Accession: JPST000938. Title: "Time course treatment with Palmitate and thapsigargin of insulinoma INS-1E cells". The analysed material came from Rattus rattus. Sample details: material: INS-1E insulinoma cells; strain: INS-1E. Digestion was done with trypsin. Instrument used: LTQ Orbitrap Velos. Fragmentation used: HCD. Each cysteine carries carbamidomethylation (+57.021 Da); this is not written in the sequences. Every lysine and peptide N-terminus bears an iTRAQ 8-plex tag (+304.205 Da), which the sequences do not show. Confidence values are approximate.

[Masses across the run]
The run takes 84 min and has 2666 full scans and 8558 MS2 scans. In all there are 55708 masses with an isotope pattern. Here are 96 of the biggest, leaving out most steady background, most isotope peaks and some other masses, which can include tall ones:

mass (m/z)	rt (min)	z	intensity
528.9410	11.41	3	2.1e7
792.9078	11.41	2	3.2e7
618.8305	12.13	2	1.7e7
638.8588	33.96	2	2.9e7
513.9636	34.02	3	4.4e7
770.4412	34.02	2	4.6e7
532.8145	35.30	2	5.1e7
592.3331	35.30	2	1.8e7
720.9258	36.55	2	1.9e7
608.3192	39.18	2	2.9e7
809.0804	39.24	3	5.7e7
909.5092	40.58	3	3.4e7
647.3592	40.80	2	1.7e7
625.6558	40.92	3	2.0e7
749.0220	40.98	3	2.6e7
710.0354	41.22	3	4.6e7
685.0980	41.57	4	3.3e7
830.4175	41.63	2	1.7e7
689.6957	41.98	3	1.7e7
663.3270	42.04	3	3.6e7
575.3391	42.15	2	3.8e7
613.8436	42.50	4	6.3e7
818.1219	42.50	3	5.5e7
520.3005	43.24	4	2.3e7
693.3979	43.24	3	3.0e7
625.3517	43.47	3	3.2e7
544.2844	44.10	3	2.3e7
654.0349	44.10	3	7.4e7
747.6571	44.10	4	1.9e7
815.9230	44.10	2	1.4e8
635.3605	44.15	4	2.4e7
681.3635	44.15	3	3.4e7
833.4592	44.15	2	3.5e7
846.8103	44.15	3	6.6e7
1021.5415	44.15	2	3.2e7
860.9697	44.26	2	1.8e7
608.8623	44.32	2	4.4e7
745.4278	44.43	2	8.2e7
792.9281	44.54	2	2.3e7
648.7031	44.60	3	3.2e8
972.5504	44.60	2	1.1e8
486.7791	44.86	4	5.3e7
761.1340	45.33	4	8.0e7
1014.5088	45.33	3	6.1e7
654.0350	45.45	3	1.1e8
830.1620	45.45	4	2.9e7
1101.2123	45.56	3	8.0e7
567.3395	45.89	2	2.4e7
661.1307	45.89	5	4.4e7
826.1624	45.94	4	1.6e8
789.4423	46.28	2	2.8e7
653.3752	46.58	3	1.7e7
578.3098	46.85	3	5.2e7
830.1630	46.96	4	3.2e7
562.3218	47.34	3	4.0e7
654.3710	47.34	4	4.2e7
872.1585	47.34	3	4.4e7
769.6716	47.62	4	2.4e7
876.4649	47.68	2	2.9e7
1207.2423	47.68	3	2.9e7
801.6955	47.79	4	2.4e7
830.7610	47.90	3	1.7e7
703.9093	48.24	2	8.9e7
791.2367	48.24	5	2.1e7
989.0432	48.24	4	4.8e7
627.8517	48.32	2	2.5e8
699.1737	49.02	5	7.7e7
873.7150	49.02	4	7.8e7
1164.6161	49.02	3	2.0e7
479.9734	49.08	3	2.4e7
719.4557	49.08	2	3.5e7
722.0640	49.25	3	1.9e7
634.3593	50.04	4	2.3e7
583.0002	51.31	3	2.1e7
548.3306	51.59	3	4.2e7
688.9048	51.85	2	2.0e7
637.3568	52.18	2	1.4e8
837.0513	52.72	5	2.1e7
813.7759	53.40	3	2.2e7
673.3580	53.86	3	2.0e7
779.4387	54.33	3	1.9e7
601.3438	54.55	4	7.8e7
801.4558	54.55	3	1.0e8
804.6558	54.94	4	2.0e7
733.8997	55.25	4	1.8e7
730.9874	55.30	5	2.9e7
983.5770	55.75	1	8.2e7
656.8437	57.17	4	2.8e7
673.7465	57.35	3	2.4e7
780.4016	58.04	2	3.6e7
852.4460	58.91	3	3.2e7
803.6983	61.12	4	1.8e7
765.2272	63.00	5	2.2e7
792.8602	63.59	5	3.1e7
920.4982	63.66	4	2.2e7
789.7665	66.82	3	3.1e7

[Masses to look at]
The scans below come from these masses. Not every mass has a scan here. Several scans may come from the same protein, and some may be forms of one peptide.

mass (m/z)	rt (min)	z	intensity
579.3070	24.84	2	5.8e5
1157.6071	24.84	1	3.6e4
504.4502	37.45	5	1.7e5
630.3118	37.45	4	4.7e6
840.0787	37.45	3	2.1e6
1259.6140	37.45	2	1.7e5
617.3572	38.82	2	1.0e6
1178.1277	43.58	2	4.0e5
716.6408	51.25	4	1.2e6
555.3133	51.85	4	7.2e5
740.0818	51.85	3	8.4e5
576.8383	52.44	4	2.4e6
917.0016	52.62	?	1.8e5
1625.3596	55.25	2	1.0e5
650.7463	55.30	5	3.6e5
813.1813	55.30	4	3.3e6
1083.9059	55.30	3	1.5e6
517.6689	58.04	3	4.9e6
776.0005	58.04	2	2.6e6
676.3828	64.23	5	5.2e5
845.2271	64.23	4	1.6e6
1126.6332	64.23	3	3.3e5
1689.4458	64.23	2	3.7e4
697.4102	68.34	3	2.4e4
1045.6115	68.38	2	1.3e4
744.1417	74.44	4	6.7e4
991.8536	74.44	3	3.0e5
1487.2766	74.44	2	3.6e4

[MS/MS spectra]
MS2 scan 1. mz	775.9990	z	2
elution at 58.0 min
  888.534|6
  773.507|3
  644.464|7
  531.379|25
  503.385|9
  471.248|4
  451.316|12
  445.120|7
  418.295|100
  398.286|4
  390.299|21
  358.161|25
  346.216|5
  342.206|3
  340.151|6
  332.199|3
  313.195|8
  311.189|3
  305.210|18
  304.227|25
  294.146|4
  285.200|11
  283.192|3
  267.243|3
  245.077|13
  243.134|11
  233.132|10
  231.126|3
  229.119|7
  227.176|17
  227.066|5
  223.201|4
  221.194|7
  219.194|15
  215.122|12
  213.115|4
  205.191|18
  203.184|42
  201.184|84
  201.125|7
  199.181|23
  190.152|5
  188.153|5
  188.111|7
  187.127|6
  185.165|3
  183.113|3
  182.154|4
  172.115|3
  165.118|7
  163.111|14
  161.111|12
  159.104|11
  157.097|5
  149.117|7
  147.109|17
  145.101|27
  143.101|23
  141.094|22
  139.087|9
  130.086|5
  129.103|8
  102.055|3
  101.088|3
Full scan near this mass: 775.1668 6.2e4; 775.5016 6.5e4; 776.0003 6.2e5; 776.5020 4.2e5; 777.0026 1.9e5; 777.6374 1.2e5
Plausible peptides:
- LLLEDLVK | 0.99
Explained peaks: y1 +K at 451.316, b1 +L at 418.295, b2 +L at 531.379, b3 +L at 644.464, b4 +E at 773.507, b5 +D at 888.534, a1 at 390.299, a2 at 503.385, int LED-18 at 340.151, int LED at 358.161, int LLED at 471.248, imm. E at 102.055, cleaved tag at 305.210

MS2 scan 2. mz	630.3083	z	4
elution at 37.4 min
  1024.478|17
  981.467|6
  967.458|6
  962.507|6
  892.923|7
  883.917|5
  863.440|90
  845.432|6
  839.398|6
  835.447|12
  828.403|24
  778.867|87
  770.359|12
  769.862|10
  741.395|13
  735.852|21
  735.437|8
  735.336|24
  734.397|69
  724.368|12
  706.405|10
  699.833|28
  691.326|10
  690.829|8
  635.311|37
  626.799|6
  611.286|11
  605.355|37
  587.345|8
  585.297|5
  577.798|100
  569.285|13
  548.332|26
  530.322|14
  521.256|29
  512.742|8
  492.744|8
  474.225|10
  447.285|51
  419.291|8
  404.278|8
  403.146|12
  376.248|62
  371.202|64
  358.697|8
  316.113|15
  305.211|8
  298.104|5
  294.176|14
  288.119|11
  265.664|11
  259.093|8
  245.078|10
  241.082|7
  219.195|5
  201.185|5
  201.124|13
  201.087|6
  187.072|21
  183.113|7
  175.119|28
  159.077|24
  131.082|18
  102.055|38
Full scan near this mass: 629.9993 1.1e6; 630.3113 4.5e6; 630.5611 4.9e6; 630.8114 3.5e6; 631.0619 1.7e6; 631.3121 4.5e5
Plausible peptides:
- AATGEEVSAEDLGGADLHCRR | 0.99
Explained peaks: y1 +R at 175.119, y5 at 741.395, y5^2 at 371.202, y8^2 +GAD at 492.744, y9^2 +G at 521.256, y10^2 +L at 577.798, y11^2 +D at 635.311, y12^2 +E at 699.833, y14^2 +SA at 778.867, y15^2 +V at 828.403, y16^2 +E at 892.923, y19^3 +TGE at 691.326, b1 +A at 376.248, b2 +A at 447.285, b3 +T at 548.332, b4 +G at 605.355, b5 +E at 734.397, b6 +E at 863.440, b7 +V at 962.507, y3-17 at 474.225, y4-17 at 611.286, y5-17 at 724.368, y6-17 at 839.398, y8-17 at 967.458, y9-17 at 1024.478, y9-17^2 at 512.742, y10-17^2 at 569.285, y11-17^2 at 626.799, y12-18^2 at 690.829, y14-18^2 at 769.862, y14-17^2 at 770.359, y16-18^2 at 883.917, b3-18 at 530.322, b4-18 at 587.345, b6-18 at 845.432, a2 at 419.291, a5 at 706.405, a6 at 835.447, int TG-28 at 131.082, int TG at 159.077, int GE at 187.072, int AE at 201.087, int EE-18 at 241.082, int ED at 245.078, int EE at 259.093, int TGE at 288.119, int GEE-18 at 298.104, int GEE at 316.113, int SAED at 403.146, imm. E at 102.055, cleaved tag at 305.211

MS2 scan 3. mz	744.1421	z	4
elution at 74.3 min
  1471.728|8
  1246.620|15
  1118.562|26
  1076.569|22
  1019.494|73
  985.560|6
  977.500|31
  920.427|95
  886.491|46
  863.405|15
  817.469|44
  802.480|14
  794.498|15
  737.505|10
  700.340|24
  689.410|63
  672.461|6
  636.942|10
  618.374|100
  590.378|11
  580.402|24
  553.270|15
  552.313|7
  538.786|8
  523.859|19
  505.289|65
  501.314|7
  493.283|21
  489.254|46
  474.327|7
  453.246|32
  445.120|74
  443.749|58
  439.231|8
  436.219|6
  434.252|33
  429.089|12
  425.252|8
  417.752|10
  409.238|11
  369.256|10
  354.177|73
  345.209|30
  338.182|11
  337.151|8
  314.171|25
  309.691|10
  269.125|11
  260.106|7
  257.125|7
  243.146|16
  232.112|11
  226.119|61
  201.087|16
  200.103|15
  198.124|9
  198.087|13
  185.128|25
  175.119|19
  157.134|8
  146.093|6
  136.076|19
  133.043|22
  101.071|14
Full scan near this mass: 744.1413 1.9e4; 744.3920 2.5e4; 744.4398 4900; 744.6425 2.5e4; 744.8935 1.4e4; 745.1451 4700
Plausible peptides:
- EALAQCVLAEIPQQVVGYFNTYR | 0.99
Explained peaks: y1 +R at 175.119, y2 +Y at 338.182, y3 +T at 439.231, y4 +N at 553.270, y5 +F at 700.340, y6 +Y at 863.405, y7 +G at 920.427, y8 +V at 1019.494, y9 +V at 1118.562, y10 +Q at 1246.620, y12 +PQ at 1471.728, b1 +E at 434.252, b2 +A at 505.289, b3 +L at 618.374, b4 +A at 689.410, b5 +Q at 817.469, b6 +C at 977.500, b7 +V at 1076.569, a3 at 590.378, int AL-28 at 157.134, int AL at 185.128, int PQ-28 at 198.124, int AQ at 200.103, int AE at 201.087, int PQ at 226.119, int CV-28 at 232.112, int QQ at 257.125, int CV at 260.106, int LAE at 314.171, int PQQ at 354.177, int PQQV at 453.246, int PQQVV at 552.313, imm. Q at 101.071, imm. C(cam) at 133.043, imm. Y at 136.076

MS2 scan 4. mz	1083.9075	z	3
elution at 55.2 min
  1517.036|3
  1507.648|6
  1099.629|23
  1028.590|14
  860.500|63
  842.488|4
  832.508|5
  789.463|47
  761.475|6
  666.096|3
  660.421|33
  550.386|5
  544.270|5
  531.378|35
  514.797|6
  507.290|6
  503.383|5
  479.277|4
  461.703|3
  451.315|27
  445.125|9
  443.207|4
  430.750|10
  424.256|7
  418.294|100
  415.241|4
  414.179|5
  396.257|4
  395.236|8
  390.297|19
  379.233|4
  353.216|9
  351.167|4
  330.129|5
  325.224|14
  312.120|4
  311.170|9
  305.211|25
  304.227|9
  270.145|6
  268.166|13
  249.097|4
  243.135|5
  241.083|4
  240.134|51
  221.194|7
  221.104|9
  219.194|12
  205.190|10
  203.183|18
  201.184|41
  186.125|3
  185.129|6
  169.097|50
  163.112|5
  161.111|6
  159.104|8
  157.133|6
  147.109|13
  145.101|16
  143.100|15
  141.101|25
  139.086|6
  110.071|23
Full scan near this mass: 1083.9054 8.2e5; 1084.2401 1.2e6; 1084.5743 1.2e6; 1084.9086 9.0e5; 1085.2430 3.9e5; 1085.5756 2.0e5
Plausible peptides:
- IIEEAPAAIATPAVFEHM(+15.99)EQCAVK | 0.90
Explained peaks: y1 +K at 451.315, y2 +V at 550.386, b1 +I at 418.294, b2 +I at 531.378, b3 +E at 660.421, b4 +E at 789.463, b5 +A at 860.500, b7 +PA at 1028.590, b8 +A at 1099.629, b5-18 at 842.488, a1 at 390.297, a2 at 503.383, a4 at 761.475, a5 at 832.508, int AP-28 at 141.101, int AI-28 at 157.133, int AP at 169.097, int AI at 185.129, int APA at 240.134, int IE at 243.135, int PAV at 268.166, int ATP at 270.145, int APAA at 311.170, int EEA-18 at 312.120, int EEA at 330.129, int PAAI at 353.216, int FEH at 414.179, int PAAIA at 424.256, int IEEA at 443.207, int PAVFE at 544.270, imm. H at 110.071, cleaved tag at 305.211

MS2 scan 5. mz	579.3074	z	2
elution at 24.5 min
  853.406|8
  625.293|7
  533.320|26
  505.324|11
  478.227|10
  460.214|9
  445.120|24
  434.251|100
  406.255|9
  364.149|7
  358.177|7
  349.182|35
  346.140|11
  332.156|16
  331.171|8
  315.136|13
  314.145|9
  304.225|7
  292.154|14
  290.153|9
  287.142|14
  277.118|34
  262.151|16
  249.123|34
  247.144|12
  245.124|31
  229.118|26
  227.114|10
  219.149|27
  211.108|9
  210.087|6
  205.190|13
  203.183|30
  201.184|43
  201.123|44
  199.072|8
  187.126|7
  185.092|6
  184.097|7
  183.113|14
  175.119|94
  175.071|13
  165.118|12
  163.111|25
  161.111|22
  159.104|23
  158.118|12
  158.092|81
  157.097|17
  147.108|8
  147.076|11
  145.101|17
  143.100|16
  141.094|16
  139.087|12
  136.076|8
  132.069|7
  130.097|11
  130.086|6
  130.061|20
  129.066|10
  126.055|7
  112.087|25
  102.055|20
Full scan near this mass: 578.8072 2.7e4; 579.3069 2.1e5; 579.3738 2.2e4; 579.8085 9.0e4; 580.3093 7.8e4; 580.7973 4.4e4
Plausible peptides:
- EVFESSR | 0.99
Explained peaks: y1 +R at 175.119, y2 +S at 262.151, y3 +S at 349.182, y4 +E at 478.227, y5 +F at 625.293, b1 +E at 434.251, b2 +V at 533.320, y1-17 at 158.092, y2-17 at 245.124, y3-18 at 331.171, y3-17 at 332.156, y4-18 at 460.214, a1 at 406.255, a2 at 505.324, int FES-18 at 346.140, int FES at 364.149, imm. E at 102.055, imm. R-17 at 112.087

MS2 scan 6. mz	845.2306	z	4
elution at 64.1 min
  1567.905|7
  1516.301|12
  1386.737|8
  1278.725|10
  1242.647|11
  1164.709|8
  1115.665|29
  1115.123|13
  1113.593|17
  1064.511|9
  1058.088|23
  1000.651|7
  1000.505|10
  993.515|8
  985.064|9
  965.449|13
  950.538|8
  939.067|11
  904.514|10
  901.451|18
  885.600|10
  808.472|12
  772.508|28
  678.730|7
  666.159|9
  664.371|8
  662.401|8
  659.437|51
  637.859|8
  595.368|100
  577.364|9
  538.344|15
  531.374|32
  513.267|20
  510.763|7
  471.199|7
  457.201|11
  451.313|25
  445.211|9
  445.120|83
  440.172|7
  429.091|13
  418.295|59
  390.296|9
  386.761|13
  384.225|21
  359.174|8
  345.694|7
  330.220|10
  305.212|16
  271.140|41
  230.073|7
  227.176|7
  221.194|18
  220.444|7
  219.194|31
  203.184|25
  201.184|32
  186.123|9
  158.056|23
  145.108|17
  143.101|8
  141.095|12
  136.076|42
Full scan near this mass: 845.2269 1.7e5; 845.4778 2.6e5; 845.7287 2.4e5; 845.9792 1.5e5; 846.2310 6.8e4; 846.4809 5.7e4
Plausible peptides:
- IIQLLDDYPKCFIVGADNVGSK | 0.90
Explained peaks: y1 +K at 451.313, y2 +S at 538.344, y3 +G at 595.368, y5 +NV at 808.472, b1 +I at 418.295, b2 +I at 531.374, b3 +Q at 659.437, b4 +L at 772.508, b5 +L at 885.600, b6 +D at 1000.651, b7 +D at 1115.665, b8 +Y at 1278.725, b10^2 +PK at 904.514, b12^2 +CF at 1058.088, y3-18 at 577.364, y13-17^2 at 993.515, a1 at 390.296, int LL at 227.176, int DN at 230.073, int NVG at 271.140, int PKCFI at 950.538, imm. Y at 136.076, cleaved tag at 305.212

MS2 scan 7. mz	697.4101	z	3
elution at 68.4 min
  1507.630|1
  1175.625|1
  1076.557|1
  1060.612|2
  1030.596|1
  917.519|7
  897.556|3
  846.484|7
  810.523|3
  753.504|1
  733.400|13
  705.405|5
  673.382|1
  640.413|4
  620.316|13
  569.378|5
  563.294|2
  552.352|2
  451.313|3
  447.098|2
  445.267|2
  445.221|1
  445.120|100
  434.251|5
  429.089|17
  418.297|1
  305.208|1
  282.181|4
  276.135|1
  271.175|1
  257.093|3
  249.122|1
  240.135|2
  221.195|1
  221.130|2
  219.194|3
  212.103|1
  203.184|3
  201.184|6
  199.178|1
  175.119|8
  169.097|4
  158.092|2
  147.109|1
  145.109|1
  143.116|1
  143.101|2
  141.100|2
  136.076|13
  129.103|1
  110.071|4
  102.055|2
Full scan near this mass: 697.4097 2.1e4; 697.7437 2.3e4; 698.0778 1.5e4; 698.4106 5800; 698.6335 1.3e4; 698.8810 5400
Plausible peptides:
- EEGILALYSGIAPALLR | 0.99
Explained peaks: y1 +R at 175.119, y5 at 569.378, y6 +A at 640.413, y7 +I at 753.504, y8 +G at 810.523, y9 +S at 897.556, y10 +Y at 1060.612, b1 +E at 434.251, b2 +E at 563.294, b3 +G at 620.316, b4 +I at 733.400, b5 +L at 846.484, b6 +A at 917.519, b7 +L at 1030.596, y1-17 at 158.092, y2-17 at 271.175, y5-17 at 552.352, a4 at 705.405, int APA at 240.135, int IAP at 282.181, imm. E at 102.055, imm. Y at 136.076, cleaved tag at 305.208

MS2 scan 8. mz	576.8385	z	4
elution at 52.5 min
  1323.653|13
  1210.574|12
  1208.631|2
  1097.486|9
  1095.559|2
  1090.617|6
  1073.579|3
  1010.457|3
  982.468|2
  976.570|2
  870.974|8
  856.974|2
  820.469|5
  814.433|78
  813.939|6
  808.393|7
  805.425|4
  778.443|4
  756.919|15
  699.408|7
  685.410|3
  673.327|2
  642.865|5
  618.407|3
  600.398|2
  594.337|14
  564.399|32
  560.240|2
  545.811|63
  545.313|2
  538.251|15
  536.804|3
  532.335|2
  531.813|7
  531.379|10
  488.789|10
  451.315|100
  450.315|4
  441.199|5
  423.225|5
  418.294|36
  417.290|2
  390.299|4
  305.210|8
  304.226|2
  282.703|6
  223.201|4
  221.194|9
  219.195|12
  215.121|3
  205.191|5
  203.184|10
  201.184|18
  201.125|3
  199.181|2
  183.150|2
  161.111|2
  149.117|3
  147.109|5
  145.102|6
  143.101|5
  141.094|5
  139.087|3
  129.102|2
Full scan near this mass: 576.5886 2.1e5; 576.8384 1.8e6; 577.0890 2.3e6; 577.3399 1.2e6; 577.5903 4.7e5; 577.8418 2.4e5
Plausible peptides:
- LLSSDRNPPIDDLIK | 0.99
Explained peaks: y1 +K at 451.315, y2 +I at 564.399, y2^2 at 282.703, b1 +L at 418.294, b2 +L at 531.379, b3 +S at 618.407, b5 +SD at 820.469, b6 +R at 976.570, b6^2 at 488.789, b7 +N at 1090.617, b7^2 at 545.811, b8^2 +P at 594.337, b9^2 +P at 642.865, b10^2 +I at 699.408, b11^2 +D at 756.919, b12^2 +D at 814.433, b13^2 +L at 870.974, b3-18 at 600.398, b7-17 at 1073.579, b7-18^2 at 536.804, b12-18^2 at 805.425, a1 at 390.299, int LS at 201.125, int PPID at 423.225, int PIDD at 441.199, int PPIDD at 538.251, cleaved tag at 305.210

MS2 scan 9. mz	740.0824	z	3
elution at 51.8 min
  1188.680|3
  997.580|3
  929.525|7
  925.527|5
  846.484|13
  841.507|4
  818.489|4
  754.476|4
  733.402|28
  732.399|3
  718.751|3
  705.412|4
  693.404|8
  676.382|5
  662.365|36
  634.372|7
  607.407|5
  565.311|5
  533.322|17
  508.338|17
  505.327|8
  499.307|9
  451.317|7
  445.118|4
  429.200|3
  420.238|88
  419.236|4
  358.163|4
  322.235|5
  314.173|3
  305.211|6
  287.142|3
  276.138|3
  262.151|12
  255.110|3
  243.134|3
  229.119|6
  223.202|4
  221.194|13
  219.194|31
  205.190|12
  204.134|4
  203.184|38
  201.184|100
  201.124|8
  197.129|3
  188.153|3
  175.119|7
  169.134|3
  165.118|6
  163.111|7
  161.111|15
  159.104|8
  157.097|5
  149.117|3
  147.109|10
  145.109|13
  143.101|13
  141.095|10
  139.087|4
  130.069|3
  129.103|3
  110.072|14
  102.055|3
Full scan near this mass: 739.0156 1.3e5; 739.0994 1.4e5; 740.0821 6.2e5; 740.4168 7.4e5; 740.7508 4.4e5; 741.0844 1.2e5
Plausible peptides:
- DLEALM(+15.99)LDRSFVGK | 0.99
Explained peaks: y1 +K at 451.317, y2 +G at 508.338, y3 +V at 607.407, y4 +F at 754.476, y5 +S at 841.507, y6^2 +R at 499.307, b1 +D at 420.238, b2 +L at 533.322, b3 +E at 662.365, b4 +A at 733.402, b5 +L at 846.484, b6-64 at 929.525, a2 at 505.327, a3 at 634.372, a4 at 705.412, a5 at 818.489, parent-64^3 at 718.751, int LEA at 314.173, imm. E at 102.055, cleaved tag at 305.211

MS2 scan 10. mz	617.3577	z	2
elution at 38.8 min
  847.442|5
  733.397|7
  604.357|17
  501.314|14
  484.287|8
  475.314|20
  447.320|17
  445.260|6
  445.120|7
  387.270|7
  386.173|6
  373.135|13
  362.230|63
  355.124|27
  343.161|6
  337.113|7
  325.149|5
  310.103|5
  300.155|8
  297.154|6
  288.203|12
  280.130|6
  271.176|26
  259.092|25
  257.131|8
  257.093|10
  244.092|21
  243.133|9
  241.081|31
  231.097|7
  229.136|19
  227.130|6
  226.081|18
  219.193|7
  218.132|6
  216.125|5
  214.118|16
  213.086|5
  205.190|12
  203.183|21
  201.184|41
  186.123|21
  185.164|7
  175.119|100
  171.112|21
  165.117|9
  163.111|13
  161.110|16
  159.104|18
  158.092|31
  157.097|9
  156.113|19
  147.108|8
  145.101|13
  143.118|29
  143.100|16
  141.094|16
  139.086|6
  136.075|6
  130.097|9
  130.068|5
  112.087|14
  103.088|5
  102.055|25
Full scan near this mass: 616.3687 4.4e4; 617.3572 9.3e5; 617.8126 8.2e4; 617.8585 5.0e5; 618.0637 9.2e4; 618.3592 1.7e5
Plausible peptides:
- GIEENVLR | 0.99
Explained peaks: y1 +R at 175.119, y2 +L at 288.203, y3 +V at 387.270, y4 +N at 501.314, b1 +G at 362.230, b2 +I at 475.314, b3 +E at 604.357, b4 +E at 733.397, b5 +N at 847.442, y1-17 at 158.092, y2-17 at 271.176, y4-17 at 484.287, a2 at 447.320, int ENV-18 at 325.149, int ENV at 343.161, int EEN-18 at 355.124, int EEN at 373.135, imm. E at 102.055, imm. R-17 at 112.087

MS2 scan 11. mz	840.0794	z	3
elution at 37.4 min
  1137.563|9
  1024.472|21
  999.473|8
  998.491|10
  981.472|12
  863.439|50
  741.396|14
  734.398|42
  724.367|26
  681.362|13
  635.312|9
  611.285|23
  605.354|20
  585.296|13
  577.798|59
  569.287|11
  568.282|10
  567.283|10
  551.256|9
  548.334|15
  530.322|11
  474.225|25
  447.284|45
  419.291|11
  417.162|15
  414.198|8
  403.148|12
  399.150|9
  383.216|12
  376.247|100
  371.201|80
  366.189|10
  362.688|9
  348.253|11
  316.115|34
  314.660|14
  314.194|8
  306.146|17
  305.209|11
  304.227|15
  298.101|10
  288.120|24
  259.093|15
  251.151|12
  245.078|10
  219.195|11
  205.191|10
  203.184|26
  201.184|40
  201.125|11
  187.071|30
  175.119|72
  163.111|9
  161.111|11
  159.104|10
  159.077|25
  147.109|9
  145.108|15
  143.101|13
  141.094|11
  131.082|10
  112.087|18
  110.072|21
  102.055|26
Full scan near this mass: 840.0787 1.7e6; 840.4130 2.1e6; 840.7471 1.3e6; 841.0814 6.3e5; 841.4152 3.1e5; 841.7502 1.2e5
Same neutral mass as scan 2, at another charge and at about the same time. Shared peaks include scan 2's b4, b5, b6, y1, y5, y5^2, y10^2 and y11^2.
Plausible peptides:
- AATGEEVSAEDLGGADLHCRR | 0.99
Explained peaks: y1 +R at 175.119, y4^2 +HCR at 314.660, y5 +L at 741.396, y5^2 at 371.201, y10^2 at 577.798, y11^2 +D at 635.312, b1 +A at 376.247, b2 +A at 447.284, b3 +T at 548.334, b4 +G at 605.354, b5 +E at 734.398, b6 +E at 863.439, y2-17 at 314.194, y3-17 at 474.225, y4-17 at 611.285, y4-17^2 at 306.146, y5-17 at 724.367, y5-17^2 at 362.688, y9-17 at 1024.472, y10-17 at 1137.563, y10-17^2 at 569.287, b3-18 at 530.322, a1 at 348.253, a2 at 419.291, int TG-28 at 131.082, int TG at 159.077, int GE at 187.071, int ED at 245.078, int LH at 251.151, int EE at 259.093, int TGE at 288.120, int HC at 298.101, int GEE at 316.115, int SAED at 403.148, int TGEE at 417.162, int LHCR at 567.283, imm. E at 102.055, imm. H at 110.072, imm. R-17 at 112.087, cleaved tag at 305.209

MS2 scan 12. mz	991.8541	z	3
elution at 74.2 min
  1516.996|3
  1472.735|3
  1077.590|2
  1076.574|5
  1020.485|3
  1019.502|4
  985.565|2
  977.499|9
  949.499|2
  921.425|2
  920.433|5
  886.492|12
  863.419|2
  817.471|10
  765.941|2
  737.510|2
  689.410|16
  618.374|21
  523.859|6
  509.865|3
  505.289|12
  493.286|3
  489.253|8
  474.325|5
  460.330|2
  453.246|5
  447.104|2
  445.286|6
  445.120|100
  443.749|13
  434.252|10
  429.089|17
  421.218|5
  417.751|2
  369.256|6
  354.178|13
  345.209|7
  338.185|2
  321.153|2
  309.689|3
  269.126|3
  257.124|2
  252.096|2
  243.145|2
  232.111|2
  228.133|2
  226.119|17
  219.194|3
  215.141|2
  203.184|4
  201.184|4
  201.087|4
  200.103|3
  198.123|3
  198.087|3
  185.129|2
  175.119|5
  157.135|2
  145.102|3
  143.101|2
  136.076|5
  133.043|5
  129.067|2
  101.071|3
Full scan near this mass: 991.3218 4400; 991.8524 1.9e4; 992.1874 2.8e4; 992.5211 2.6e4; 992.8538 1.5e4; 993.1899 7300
The same neutral mass as scan 3, at another charge and at about the same time. The peaks in common include that scan's b5, b6, b7, y1, y2, y6, y7 and y8.
Plausible peptides:
- EALAQCVLAEIPQQVVGYFNTYR | 0.99
Explained peaks: y1 +R at 175.119, y2 +Y at 338.185, y6 at 863.419, y7 +G at 920.433, y8 +V at 1019.502, y16^2 at 949.499, b1 +E at 434.252, b2 +A at 505.289, b3 +L at 618.374, b4 +A at 689.410, b5 +Q at 817.471, b6 +C at 977.499, b7 +V at 1076.574, y2-17 at 321.153, y3-18 at 421.218, int PQQ at 354.178, int PQQV at 453.246, imm. Q at 101.071, imm. C(cam) at 133.043, imm. Y at 136.076, y7 iso1 at 921.425, b7 iso1 at 1077.590

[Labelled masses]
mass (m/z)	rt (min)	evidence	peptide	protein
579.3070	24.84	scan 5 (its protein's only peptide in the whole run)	EVFESSR	Uggt1 (rests on one peptide)
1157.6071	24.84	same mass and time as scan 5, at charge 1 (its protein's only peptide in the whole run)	EVFESSR	Uggt1 (rests on one peptide)
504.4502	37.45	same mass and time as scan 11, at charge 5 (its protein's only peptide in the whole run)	AATGEEVSAEDLGGADLHCRR	Mccc2 (rests on one peptide)
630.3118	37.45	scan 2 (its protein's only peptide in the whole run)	AATGEEVSAEDLGGADLHCRR	Mccc2 (rests on one peptide)
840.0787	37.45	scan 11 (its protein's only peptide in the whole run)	AATGEEVSAEDLGGADLHCRR	Mccc2 (rests on one peptide)
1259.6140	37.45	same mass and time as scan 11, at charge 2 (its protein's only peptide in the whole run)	AATGEEVSAEDLGGADLHCRR	Mccc2 (rests on one peptide)
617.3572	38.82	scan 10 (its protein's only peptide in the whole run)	GIEENVLR	Nckap5l (rests on one peptide)
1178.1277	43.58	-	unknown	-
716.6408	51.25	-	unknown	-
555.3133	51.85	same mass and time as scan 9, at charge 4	DLEALM(+15.99)LDRSFVGK	Pgm1
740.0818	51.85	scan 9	DLEALM(+15.99)LDRSFVGK	Pgm1
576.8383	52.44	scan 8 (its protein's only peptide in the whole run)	LLSSDRNPPIDDLIK	Kpna4 (rests on one peptide)
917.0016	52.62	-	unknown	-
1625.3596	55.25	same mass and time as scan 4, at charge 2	IIEEAPAAIATPAVFEHM(+15.99)EQCAVK	Acaca
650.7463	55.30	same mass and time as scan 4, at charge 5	IIEEAPAAIATPAVFEHM(+15.99)EQCAVK	Acaca
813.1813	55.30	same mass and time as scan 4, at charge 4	IIEEAPAAIATPAVFEHM(+15.99)EQCAVK	Acaca
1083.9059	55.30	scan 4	IIEEAPAAIATPAVFEHM(+15.99)EQCAVK	Acaca
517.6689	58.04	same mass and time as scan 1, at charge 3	LLLEDLVK	Acaca
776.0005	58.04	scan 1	LLLEDLVK	Acaca
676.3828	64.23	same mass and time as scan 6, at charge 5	IIQLLDDYPKCFIVGADNVGSK	Rplp0
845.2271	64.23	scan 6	IIQLLDDYPKCFIVGADNVGSK	Rplp0
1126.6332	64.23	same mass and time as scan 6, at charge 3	IIQLLDDYPKCFIVGADNVGSK	Rplp0
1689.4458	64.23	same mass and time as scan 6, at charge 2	IIQLLDDYPKCFIVGADNVGSK	Rplp0
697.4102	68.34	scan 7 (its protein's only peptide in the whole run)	EEGILALYSGIAPALLR	Slc25a14 (rests on one peptide)
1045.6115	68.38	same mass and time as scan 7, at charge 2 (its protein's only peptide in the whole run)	EEGILALYSGIAPALLR	Slc25a14 (rests on one peptide)
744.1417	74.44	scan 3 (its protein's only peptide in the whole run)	EALAQCVLAEIPQQVVGYFNTYR	Cpne3 (rests on one peptide)
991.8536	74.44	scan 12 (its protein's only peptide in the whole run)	EALAQCVLAEIPQQVVGYFNTYR	Cpne3 (rests on one peptide)
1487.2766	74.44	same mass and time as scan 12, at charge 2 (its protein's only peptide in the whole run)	EALAQCVLAEIPQQVVGYFNTYR	Cpne3 (rests on one peptide)

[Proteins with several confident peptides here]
- Scans 1 and 4: 2 peptides of Acetyl-CoA carboxylase 1 (Acaca, P11497, Rattus norvegicus). These scans cover residues 386-409 and 2221-2228 of its 2345 residues.